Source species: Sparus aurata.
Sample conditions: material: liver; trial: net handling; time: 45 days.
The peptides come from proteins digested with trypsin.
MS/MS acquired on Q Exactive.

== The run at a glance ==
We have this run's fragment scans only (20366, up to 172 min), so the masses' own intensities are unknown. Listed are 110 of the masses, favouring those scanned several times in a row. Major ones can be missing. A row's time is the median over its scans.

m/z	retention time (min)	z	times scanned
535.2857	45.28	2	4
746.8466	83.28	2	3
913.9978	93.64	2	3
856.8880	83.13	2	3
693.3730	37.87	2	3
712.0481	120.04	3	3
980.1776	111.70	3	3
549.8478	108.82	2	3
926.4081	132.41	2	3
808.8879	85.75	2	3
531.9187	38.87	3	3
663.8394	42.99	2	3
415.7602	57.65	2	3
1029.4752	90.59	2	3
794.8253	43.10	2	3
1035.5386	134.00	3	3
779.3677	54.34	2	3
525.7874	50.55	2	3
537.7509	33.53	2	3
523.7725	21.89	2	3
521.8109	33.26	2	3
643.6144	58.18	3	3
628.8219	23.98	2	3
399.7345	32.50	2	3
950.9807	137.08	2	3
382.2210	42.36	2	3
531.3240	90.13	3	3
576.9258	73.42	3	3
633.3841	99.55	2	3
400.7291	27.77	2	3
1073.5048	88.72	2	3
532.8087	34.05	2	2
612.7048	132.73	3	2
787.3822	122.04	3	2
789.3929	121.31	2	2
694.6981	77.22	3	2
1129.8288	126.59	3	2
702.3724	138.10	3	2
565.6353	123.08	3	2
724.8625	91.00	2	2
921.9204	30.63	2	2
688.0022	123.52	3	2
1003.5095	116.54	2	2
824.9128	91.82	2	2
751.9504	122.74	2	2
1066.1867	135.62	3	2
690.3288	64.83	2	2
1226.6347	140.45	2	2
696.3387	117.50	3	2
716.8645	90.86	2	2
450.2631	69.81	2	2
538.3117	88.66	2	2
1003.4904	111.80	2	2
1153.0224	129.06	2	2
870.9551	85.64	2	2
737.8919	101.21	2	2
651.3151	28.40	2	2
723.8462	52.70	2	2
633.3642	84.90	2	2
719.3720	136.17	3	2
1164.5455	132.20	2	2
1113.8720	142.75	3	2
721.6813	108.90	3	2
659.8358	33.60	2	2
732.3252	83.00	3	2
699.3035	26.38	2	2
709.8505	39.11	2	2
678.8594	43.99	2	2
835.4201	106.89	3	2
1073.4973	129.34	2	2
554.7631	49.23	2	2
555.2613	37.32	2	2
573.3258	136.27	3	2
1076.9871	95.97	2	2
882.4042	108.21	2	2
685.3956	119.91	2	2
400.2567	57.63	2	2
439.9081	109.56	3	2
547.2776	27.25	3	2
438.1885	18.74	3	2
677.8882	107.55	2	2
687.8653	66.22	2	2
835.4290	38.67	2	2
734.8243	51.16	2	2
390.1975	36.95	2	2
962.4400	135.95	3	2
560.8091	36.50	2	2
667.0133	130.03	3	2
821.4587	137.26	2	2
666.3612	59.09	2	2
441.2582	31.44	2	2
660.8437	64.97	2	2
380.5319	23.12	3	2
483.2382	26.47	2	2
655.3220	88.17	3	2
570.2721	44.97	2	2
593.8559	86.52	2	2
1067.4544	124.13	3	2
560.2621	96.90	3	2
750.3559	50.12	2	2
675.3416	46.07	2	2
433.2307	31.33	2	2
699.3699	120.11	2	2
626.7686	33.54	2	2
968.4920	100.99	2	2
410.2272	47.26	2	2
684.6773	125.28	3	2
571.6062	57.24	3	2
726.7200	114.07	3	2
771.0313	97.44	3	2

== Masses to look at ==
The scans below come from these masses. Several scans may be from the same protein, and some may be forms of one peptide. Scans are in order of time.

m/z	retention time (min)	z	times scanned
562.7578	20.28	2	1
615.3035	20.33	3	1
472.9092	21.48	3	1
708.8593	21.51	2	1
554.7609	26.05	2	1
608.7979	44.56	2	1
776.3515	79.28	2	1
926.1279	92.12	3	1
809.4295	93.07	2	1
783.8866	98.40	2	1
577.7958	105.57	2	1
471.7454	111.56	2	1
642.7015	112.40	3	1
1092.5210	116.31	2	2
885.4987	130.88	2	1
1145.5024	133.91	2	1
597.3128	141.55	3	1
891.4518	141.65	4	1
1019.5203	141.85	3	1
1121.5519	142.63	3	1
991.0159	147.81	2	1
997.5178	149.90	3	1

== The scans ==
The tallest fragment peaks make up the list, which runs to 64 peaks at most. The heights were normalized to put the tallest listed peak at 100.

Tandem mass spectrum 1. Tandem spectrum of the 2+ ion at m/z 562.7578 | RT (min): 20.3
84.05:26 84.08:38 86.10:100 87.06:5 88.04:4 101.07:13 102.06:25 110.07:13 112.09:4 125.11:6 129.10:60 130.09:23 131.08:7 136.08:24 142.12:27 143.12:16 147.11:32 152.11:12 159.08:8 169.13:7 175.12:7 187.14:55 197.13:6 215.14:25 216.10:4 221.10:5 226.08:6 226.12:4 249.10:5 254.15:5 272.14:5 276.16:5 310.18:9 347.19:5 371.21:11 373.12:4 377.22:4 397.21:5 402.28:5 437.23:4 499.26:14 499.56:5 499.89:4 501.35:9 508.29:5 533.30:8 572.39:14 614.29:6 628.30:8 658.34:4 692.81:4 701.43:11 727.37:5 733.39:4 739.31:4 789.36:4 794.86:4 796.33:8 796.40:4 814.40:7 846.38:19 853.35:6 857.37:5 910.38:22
Peaks accounted for: 147.11 [y1], 276.16 [y2], 347.19 [y3], 739.31 [y7], 796.33 [y8], 853.35 [y9], 910.38 [y10], 215.14 [b2], 129.10 [y1-H2O], 130.09 [y1-NH3], 789.36 [y9-CH4SO], 846.38 [y10-CH4SO], 197.13 [b2-H2O], 254.15 [b3-H2O], 187.14 [a2], 216.10 [int TGG], 84.05 [immonium E-H2O], 84.08 [immonium K-NH3], 86.10 [immonium L/I], 102.06 [immonium E]
Proposed peptide: LTGGGGGMM(ox)AEK - 55% or LTGGGGGM(ox)MAEK - 45%
Too few site-determining ions to place the modification firmly.

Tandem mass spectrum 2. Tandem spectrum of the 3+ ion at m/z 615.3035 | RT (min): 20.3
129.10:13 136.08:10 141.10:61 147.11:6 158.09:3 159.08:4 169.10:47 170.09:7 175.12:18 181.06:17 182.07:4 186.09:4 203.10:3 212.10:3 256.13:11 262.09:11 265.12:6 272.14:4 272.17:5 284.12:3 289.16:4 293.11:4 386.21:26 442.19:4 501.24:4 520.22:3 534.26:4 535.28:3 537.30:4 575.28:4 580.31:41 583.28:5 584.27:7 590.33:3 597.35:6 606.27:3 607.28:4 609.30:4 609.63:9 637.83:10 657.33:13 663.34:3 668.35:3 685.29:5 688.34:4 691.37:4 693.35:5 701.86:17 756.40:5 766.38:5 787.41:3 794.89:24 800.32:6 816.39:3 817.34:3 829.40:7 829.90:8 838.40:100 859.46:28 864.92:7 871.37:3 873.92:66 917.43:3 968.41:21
Peaks accounted for: nothing assigned
Proposed peptide: none found
Some peaks fit a peptide that may have been co-isolated: TRKPNPGSSC(cam)VGVDPNR, 3+, precursor 614.31. Ions: 175.12 [y1], 289.16 [y2], 386.21 [y3], 501.24 [y4], 597.35 [b5], 657.33 [y6], 756.40 [y7]

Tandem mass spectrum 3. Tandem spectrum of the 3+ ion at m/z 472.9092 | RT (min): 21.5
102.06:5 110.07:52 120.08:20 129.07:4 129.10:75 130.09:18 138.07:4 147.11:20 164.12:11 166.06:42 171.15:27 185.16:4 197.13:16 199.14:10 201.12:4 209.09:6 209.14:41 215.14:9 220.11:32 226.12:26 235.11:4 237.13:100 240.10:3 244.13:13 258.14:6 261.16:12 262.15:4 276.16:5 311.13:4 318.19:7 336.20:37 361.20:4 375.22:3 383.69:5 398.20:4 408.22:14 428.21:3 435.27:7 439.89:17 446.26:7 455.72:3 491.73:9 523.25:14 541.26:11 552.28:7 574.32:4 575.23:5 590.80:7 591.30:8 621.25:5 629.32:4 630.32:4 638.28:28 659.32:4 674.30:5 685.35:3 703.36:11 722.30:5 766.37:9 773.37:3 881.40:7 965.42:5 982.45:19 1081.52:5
Peaks accounted for: 147.11 [y1], 261.16 [y2], 408.22 [y3], 523.25 [y4], 638.28 [y5], 766.37 [y6], 383.69 [y6++], 881.40 [y7], 982.45 [y8], 491.73 [y8++], 1081.52 [y9], 541.26 [y9++], 590.80 [y10++], 659.32 [y11++], 439.89 [y11+++], 237.13 [b2], 336.20 [b3], 435.27 [b4], 129.10 [y1-H2O], 130.09 [y1-NH3], 244.13 [y2-NH3], 621.25 [y5-NH3], 965.42 [y8-NH3], 318.19 [b3-H2O], 209.14 [a2], 171.15 [int VV-CO], 199.14 [int VV], 201.12 [int VT], 110.07 [immonium H], 120.08 [immonium F], 591.30 [y10++ isotope]
Proposed peptide: VHVVTDKDDFNK - 99%

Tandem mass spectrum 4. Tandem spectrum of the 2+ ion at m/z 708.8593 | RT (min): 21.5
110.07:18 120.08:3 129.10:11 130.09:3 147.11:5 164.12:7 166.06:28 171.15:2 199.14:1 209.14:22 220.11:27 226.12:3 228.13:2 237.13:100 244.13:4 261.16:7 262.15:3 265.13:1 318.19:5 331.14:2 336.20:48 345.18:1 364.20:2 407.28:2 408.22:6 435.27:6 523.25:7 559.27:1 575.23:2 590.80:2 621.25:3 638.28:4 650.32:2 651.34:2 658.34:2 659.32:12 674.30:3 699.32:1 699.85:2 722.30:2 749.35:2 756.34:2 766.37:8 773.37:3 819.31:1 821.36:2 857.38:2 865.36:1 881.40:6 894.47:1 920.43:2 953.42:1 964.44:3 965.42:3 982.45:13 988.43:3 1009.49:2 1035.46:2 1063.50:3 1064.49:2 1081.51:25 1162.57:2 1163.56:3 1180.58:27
The same neutral mass as scan 3, at another charge and at about the same time. Recurring here: scan 3's y4, y5, y6, y7, y8, y9, y10++ and y11++.
Peaks accounted for: 147.11 [y1], 261.16 [y2], 408.22 [y3], 523.25 [y4], 638.28 [y5], 766.37 [y6], 881.40 [y7], 982.45 [y8], 1081.51 [y9], 1180.58 [y10], 590.80 [y10++], 659.32 [y11++], 237.13 [b2], 336.20 [b3], 435.27 [b4], 651.34 [b6], 894.47 [b8], 1009.49 [b9], 129.10 [y1-H2O], 130.09 [y1-NH3], 244.13 [y2-NH3], 621.25 [y5-NH3], 749.35 [y6-NH3], 964.44 [y8-H2O], 965.42 [y8-NH3], 1063.50 [y9-H2O], 1064.49 [y9-NH3], 1162.57 [y10-H2O], 1163.56 [y10-NH3], 650.32 [y11-H2O++], 318.19 [b3-H2O], 209.14 [a2], 407.28 [a4], 699.85 [precursor-H2O++], 171.15 [int VV-CO], 199.14 [int VV], 345.18 [int TDK], 110.07 [immonium H], 120.08 [immonium F]
Proposed peptide: VHVVTDKDDFNK - 99%

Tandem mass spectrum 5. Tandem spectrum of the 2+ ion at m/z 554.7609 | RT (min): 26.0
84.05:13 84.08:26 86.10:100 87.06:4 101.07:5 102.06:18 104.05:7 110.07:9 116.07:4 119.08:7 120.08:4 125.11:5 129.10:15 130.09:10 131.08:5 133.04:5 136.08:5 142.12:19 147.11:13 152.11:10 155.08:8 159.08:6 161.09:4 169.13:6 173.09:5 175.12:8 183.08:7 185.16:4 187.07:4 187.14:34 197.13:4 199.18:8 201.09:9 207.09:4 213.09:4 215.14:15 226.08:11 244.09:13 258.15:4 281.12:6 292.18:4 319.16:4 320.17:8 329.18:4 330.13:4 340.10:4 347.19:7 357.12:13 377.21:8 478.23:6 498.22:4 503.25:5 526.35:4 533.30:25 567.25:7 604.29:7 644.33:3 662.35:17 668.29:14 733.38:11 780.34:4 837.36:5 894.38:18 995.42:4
Peaks accounted for: 147.11 [y1], 347.19 [y3], 478.23 [y4], 780.34 [y8], 837.36 [y9], 894.38 [y10], 995.42 [y11], 498.22 [y11++], 215.14 [b2], 329.18 [b4], 129.10 [y1-H2O], 130.09 [y1-NH3], 258.15 [y2-H2O], 197.13 [b2-H2O], 187.14 [a2], 84.05 [immonium E-H2O], 84.08 [immonium K-NH3], 86.10 [immonium L/I], 102.06 [immonium E], 104.05 [immonium M]
Proposed peptide: LTGGGGGMMAEK - 99%
Probably mixed in: EAEITTM(ox)DGK, 2+, precursor 555.75. Ions: 201.09 [b2], 319.16 [y3], 330.13 [b3], 567.25 [y5], 668.29 [y6]

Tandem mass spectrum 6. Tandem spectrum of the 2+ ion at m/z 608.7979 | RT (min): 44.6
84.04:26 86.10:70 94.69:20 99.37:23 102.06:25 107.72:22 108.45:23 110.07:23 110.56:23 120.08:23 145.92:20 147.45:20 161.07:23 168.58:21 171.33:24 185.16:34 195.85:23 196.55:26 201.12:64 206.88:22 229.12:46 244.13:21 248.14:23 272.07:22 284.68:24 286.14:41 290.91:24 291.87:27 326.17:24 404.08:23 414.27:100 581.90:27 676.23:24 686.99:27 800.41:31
Peaks accounted for: 414.27 [y4], 800.41 [y8], 229.12 [b2], 286.14 [b3], 201.12 [a2], 84.04 [immonium E-H2O], 102.06 [immonium E]
Proposed peptide: VEGMGDDVPVAK - 90%

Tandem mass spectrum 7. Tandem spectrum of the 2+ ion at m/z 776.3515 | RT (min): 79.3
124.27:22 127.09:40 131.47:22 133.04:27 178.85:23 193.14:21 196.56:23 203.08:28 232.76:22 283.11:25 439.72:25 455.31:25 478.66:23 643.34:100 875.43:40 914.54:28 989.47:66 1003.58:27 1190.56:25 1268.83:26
Peaks accounted for: 643.34 [y5], 875.43 [y7], 989.47 [y8], 203.08 [b2], 133.04 [immonium C(cam)]
Proposed peptide: AMC(cam)SLNTMPEELR - 90%

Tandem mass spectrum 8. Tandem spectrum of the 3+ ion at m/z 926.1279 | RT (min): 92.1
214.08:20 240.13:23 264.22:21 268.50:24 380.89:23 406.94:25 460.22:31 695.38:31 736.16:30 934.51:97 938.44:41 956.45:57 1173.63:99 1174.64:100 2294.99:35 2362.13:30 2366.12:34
Peaks accounted for: 695.38 [y7], 934.51 [y10], 1173.63 [y13], 956.45 [b9], 938.44 [b9-H2O], 240.13 [int PAA], 460.22 [int PAYQ], 1174.64 [y13 isotope]
Proposed peptide: EPSAPNFNVPAYQSTPAAPAAGPTPAPR - 60% or something unlisted - 40%

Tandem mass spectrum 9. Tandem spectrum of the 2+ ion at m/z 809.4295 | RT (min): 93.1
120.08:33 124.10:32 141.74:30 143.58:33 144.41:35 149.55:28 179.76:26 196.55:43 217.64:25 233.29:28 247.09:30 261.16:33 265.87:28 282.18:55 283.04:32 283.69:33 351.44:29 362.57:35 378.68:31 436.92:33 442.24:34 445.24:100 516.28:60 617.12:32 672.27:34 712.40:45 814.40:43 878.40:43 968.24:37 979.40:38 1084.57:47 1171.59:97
Peaks accounted for: 261.16 [y2], 445.24 [y4], 516.28 [y5], 712.40 [y7], 1084.57 [y11], 1171.59 [y12], 282.18 [b3-H2O], 120.08 [immonium F]
Proposed peptide: LSVFSAVDSPVAPSNK - 90%

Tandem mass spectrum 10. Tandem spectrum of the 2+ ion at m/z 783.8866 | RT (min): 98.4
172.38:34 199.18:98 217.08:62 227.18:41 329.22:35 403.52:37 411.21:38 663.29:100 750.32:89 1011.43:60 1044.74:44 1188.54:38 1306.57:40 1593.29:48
Peaks accounted for: 663.29 [y5], 750.32 [y6], 1011.43 [y8], 227.18 [b2], 199.18 [a2], 217.08 [int SE]
Proposed peptide: LISELNFSPC(cam)QMK - 90%

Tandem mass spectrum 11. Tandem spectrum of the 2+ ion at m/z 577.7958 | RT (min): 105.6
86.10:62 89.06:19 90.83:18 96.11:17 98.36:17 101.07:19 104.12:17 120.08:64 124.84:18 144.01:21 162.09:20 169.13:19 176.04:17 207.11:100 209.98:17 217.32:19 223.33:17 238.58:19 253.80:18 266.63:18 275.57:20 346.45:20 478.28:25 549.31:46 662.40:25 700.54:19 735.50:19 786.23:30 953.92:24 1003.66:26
Peaks accounted for: 478.28 [y4], 549.31 [y5], 662.40 [y6], 207.11 [a2], 86.10 [immonium L/I], 120.08 [immonium F]
Proposed peptide: SFEEIAGVFR - 90%

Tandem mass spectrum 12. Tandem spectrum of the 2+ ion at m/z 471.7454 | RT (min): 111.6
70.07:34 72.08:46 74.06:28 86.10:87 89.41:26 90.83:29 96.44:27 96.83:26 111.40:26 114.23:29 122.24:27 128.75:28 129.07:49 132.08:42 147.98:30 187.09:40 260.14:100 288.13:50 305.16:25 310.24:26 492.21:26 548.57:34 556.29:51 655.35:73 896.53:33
Peaks accounted for: 556.29 [y4], 655.35 [y5], 288.13 [b2], 305.16 [y2-NH3], 74.06 [a1], 260.14 [a2], 72.08 [immonium V]
Proposed peptide: TWVSFFR - 90%

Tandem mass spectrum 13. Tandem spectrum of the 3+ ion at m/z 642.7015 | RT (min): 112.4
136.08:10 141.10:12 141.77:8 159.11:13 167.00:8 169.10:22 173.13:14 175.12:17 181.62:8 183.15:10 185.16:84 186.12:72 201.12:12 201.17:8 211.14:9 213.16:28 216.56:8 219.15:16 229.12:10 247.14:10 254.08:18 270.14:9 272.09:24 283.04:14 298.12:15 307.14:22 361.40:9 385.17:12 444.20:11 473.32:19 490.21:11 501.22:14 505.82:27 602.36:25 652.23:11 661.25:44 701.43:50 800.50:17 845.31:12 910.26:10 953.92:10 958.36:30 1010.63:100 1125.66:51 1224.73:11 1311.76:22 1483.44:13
Peaks accounted for: 175.12 [y1], 473.32 [y4], 602.36 [y5], 701.43 [y6], 800.50 [y7], 1010.63 [y9], 505.82 [y9++], 1125.66 [y10], 1224.73 [y11], 1311.76 [y12], 213.16 [b2], 185.16 [a2], 173.13 [int SL-CO], 183.15 [int PL-CO], 186.12 [int GK], 201.12 [int SL], 211.14 [int PL], 229.12 [int ID]
Proposed peptide: VIDSSLSVDPLVVELGKR - 99%

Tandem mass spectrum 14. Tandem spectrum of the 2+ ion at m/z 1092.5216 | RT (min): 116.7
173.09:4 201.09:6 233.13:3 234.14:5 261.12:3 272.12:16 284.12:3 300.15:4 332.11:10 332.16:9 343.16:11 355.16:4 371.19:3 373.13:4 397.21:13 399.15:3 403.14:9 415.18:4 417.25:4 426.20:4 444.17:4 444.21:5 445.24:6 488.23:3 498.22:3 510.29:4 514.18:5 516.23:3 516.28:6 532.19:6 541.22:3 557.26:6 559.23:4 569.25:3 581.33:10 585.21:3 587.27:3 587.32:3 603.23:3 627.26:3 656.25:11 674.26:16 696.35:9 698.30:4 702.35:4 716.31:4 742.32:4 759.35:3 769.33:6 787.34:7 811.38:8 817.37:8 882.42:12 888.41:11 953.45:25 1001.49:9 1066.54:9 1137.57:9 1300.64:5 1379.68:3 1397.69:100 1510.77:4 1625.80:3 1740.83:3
Peaks accounted for: 234.14 [y2], 397.21 [y3], 510.29 [y4], 581.33 [y5], 696.35 [y6], 811.38 [y7], 882.42 [y8], 953.45 [y9], 1066.54 [y10], 1137.57 [y11], 1300.64 [y12], 1397.69 [y13], 1510.77 [y14], 1625.80 [y15], 1740.83 [y16], 272.12 [b3], 343.16 [b4], 444.21 [b5], 559.23 [b6], 674.26 [b7], 787.34 [b8], 1379.68 [y13-H2O], 426.20 [b5-H2O], 541.22 [b6-H2O], 656.25 [b7-H2O], 769.33 [b8-H2O], 759.35 [a8], 173.09 [int AT], 201.09 [int AE], 233.13 [int PY-CO], 261.12 [int PY], 300.15 [int DAI], 332.11 [int TDD], 332.16 [int PYA], 371.19 [int IAAD], 373.13 [int AADD], 403.14 [int ATDD], 415.18 [int DDAI], 445.24 [int IPYA], 516.28 [int PYAIA], 587.32 [int PYAIAA]
Proposed peptide: AAEATDDIPYAIAADDAIYSK - 99%

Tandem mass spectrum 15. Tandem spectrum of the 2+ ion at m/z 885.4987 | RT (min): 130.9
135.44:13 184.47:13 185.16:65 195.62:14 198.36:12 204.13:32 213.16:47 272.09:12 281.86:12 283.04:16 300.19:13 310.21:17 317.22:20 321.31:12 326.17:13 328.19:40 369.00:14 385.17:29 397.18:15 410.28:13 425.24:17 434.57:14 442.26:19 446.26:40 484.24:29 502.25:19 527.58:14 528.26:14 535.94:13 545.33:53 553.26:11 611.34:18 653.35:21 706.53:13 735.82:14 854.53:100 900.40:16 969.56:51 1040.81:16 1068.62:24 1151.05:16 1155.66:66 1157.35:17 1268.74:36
Against scan 13, the neutral mass is about 156.10 Da lighter. Shared peaks include that scan's b2. Moved by the same mass: scan 13's y4 to 317.22 (y3 here), y5 to 446.26 (y4 here), y6 to 545.33 (y5 here), y9 to 854.53 (y8 here), y10 to 969.56 (y9 here).
Peaks accounted for: 204.13 [y2], 317.22 [y3], 446.26 [y4], 545.33 [y5], 854.53 [y8], 969.56 [y9], 1068.62 [y10], 1155.66 [y11], 1268.74 [y12], 213.16 [b2], 328.19 [b3], 502.25 [b5], 484.24 [b5-H2O], 185.16 [a2], 300.19 [a3], 310.21 [int PLV], 326.17 [int DPL], 425.24 [int VDPL]
Proposed peptide: VIDSSLSVDPLVVELGK - 99%

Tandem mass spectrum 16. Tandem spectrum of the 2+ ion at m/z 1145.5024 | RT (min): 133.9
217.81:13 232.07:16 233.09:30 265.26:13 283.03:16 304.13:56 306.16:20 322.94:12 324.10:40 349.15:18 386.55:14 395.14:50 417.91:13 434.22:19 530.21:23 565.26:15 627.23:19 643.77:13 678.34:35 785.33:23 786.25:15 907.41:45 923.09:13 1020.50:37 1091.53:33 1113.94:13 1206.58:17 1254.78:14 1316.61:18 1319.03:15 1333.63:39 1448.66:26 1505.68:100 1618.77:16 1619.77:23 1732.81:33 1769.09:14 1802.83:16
Peaks accounted for: 306.16 [y2], 434.22 [y3], 565.26 [y4], 678.34 [y5], 907.41 [y7], 1020.50 [y8], 1091.53 [y9], 1333.63 [y11], 1448.66 [y12], 1505.68 [y13], 1618.77 [y14], 1732.81 [y15], 324.10 [b2], 395.14 [b3], 785.33 [b6], 1316.61 [y11-NH3], 232.07 [int C(cam)A], 349.15 [int AYN], 1619.77 [y14 isotope]
Proposed peptide: YC(cam)AYNIGDQNAINDLMQMR - 99%

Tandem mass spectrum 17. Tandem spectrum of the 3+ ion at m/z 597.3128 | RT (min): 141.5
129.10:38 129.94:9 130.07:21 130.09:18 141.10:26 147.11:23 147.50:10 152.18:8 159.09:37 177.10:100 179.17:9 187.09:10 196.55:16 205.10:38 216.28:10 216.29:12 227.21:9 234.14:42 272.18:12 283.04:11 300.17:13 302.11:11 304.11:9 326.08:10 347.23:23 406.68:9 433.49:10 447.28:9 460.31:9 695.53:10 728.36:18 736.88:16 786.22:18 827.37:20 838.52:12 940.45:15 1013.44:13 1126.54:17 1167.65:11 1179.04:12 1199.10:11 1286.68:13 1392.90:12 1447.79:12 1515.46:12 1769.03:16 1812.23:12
Peaks accounted for: 147.11 [y1], 234.14 [y2], 347.23 [y3], 460.31 [y4], 838.52 [y7], 1286.68 [y11], 736.88 [y12++], 205.10 [b2], 129.10 [y1-H2O], 130.09 [y1-NH3], 728.36 [y12-NH3++], 187.09 [b2-H2O], 300.17 [b3-H2O], 177.10 [a2], 302.11 [int WD], 159.09 [immonium W]
Proposed peptide: GFLWDEGFHQLLLSK - 99%

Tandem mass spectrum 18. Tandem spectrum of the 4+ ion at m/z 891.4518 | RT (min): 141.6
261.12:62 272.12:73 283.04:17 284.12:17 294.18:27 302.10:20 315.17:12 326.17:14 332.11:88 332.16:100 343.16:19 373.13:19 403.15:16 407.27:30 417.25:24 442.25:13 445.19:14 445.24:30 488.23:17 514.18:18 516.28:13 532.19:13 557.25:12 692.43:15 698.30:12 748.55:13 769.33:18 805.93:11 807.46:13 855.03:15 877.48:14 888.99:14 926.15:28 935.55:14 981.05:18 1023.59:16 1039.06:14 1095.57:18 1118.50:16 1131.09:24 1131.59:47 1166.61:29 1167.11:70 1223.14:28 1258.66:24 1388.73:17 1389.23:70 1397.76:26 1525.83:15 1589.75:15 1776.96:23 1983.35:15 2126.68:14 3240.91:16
Peaks accounted for: 294.18 [y2], 407.27 [y3], 692.43 [y6], 807.46 [y7], 935.55 [y8], 1397.76 [y12], 1095.57 [y19++], 1131.09 [y20++], 1166.61 [y21++], 1223.14 [y22++], 1258.66 [y23++], 1388.73 [y25++], 926.15 [y25+++], 272.12 [b3], 343.16 [b4], 1118.50 [b11], 769.33 [b8-H2O], 315.17 [a4], 302.10 [int ADD], 326.17 [int DIP], 332.11 [int TDD], 332.16 [int PYA], 373.13 [int AADD], 403.15 [int ATDD], 445.19 [int TDDI], 445.24 [int IPYA], 516.28 [int PYAIA], 1131.59 [y20++ isotope], 1167.11 [y21++ isotope]
Proposed peptide: AAEATDDIPYAIAADDAIYSKFEVSKDSVVLFK - 90%

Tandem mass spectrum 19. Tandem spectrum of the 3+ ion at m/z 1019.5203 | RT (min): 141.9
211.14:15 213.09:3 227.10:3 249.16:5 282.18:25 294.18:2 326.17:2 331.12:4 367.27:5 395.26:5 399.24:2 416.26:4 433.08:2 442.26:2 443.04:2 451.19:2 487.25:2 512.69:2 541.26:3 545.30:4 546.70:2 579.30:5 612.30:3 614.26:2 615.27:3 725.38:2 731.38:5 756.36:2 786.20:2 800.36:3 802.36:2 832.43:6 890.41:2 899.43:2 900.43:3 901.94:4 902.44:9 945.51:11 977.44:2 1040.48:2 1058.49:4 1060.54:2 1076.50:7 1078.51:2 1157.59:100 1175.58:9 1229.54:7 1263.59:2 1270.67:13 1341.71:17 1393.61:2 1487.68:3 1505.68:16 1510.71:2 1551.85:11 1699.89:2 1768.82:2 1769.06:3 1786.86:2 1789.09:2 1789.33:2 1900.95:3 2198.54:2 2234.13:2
Peaks accounted for: 416.26 [y3], 545.30 [y4], 731.38 [y5], 832.43 [y6], 945.51 [y7], 1060.54 [y8], 1157.59 [y9], 579.30 [y9++], 1270.67 [y10], 1341.71 [y11], 1551.85 [y13], 890.41 [b7], 977.44 [b8], 1076.50 [b9], 1175.58 [b10], 1505.68 [b14], 1786.86 [b17], 399.24 [y3-NH3], 1058.49 [b9-H2O], 1487.68 [b14-H2O], 249.16 [a2], 211.14 [int PL], 213.09 [int PD], 227.10 [int EP], 282.18 [int PLA], 326.17 [int IPD], 331.12 [int SGGE], 395.26 [int PLAI], 451.19 [int PDHT], 614.26 [int PDHTY]
Proposed peptide: LYPDHTYSVVSGGEPLAIPDLTWEQLR - 98%

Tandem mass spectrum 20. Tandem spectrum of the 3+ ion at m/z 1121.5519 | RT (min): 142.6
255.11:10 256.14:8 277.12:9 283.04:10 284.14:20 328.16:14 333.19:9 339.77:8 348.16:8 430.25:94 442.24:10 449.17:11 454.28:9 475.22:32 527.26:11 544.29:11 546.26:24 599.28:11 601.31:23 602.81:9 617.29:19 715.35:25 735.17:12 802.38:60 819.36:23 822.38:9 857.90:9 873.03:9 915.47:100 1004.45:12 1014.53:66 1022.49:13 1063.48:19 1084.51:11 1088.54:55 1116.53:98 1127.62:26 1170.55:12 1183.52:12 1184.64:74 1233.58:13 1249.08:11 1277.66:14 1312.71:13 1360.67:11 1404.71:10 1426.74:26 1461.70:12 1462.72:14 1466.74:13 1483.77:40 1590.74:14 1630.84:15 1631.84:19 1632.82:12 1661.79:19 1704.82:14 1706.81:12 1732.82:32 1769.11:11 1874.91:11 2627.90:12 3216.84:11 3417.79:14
Peaks accounted for: 333.19 [y2], 430.25 [y3], 544.29 [y4], 601.31 [y5], 715.35 [y6], 802.38 [y7], 915.47 [y8], 1014.53 [y9], 1127.62 [y10], 1184.64 [y11], 1312.71 [y12], 1426.74 [y13], 1483.77 [y14], 1630.84 [y15], 449.17 [b4], 819.36 [b7], 1116.53 [b10], 1461.70 [b13], 1590.74 [b14], 1661.79 [b15], 1732.82 [b16], 527.26 [y4-NH3], 1466.74 [y14-NH3], 857.90 [b16-H2O++], 1088.54 [a10], 1704.82 [a16], 256.14 [int PW-CO], 277.12 [int FE], 284.14 [int PW], 348.16 [int FEA], 454.28 [int RPSI], 475.22 [int PTFE], 546.26 [int PTFEA], 617.29 [int PTFEAA], 1631.84 [y15 isotope]
Proposed peptide: GEDFVDRPSIPTFEAAFGNQGLVLSNGNPWK - 99%

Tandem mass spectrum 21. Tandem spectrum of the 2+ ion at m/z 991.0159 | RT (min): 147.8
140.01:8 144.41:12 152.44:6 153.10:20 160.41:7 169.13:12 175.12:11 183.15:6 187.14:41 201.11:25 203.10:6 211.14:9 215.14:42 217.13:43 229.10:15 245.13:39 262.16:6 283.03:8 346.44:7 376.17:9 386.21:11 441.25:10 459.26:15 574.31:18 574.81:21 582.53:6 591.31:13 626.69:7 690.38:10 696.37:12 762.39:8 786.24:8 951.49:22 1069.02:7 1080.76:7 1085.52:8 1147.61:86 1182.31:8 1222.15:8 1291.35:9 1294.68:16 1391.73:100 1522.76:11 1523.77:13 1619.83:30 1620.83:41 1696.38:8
Peaks accounted for: 175.12 [y1], 591.31 [y5], 690.38 [y6], 951.49 [y8], 1147.61 [y10], 574.31 [y10++], 1294.68 [y11], 1391.73 [y12], 696.37 [y12++], 1522.76 [y13], 1619.83 [y14], 215.14 [b2], 459.26 [b4], 441.25 [b4-H2O], 187.14 [a2], 201.11 [int PM-CO], 217.13 [int FP-CO], 229.10 [int PM], 245.13 [int FP], 376.17 [int FPM], 574.81 [y10++ isotope], 1523.77 [y13 isotope], 1620.83 [y14 isotope]
Proposed peptide: TLFPMPFPVNFVSESIR - 99%

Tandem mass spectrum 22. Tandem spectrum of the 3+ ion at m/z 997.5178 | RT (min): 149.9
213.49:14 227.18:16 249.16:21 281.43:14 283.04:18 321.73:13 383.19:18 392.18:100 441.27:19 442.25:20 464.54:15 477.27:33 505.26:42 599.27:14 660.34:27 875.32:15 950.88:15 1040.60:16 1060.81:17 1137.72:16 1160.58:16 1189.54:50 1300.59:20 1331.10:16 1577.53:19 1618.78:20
Peaks accounted for: 660.34 [y5], 1189.54 [y10], 392.18 [b3], 505.26 [b4], 249.16 [a2], 477.27 [a4], 227.18 [int II]
Proposed peptide: LYDIILQSLAELSTLQGLEDDHTFQK - 60% or something unlisted - 40%

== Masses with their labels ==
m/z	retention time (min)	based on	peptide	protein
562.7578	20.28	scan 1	LTGGGGGMM(ox)AEK (site uncertain)	SRP68
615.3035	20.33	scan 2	unknown	-
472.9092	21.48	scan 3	VHVVTDKDDFNK	txnb
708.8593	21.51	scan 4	VHVVTDKDDFNK	txnb
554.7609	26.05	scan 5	LTGGGGGMMAEK	SRP68
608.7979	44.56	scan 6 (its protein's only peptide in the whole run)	VEGMGDDVPVAK	SLC1A5 (rests on one peptide)
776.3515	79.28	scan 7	AMC(cam)SLNTMPEELR	PITRM1
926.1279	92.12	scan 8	EPSAPNFNVPAYQSTPAAPAAGPTPAPR (uncertain)	pdcd6ip, if the peptide is right
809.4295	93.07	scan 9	LSVFSAVDSPVAPSNK	PITRM1
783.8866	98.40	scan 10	LISELNFSPC(cam)QMK	PITRM1
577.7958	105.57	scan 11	SFEEIAGVFR	SLC2A2
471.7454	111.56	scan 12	TWVSFFR	AOC3
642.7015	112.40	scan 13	VIDSSLSVDPLVVELGKR	fkbp11
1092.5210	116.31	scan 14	AAEATDDIPYAIAADDAIYSK	P4HB
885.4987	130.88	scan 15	VIDSSLSVDPLVVELGK	fkbp11
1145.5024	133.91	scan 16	YC(cam)AYNIGDQNAINDLMQMR	SRP68
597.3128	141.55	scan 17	GFLWDEGFHQLLLSK	MOGS
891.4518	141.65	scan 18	AAEATDDIPYAIAADDAIYSKFEVSKDSVVLFK	P4HB
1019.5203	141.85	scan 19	LYPDHTYSVVSGGEPLAIPDLTWEQLR	PITRM1
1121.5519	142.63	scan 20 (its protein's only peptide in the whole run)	GEDFVDRPSIPTFEAAFGNQGLVLSNGNPWK	Cytochrome P450 2J6-like (A0A671VYF1) (rests on one peptide)
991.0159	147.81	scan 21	TLFPMPFPVNFVSESIR	PITRM1
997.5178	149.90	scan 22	LYDIILQSLAELSTLQGLEDDHTFQK (uncertain)	SRP68, if the peptide is right

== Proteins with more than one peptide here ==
- Scans 1, 5 and 16: 2 peptides of Signal recognition particle subunit SRP68 (SRP68, A0A671YGS2). These scans cover residues 214-244 of its 592 residues. Scan 22 may belong here too.
- Scans 7, 9, 10, 19 and 21: 5 peptides of Presequence protease, mitochondrial (PITRM1, A0A671YWV9). These scans cover residues 223-249, 597-609, 831-860 and 945-960 of its 1025 residues.
- Scans 13 and 15: 2 peptides of peptidylprolyl isomerase (fkbp11, A0A671X563). These scans cover residues 71-88 of its 196 residues.
- Scans 14 and 18: 2 peptides of Protein disulfide-isomerase (P4HB, A0A671TLY7). These scans cover residues 173-205 of its 513 residues.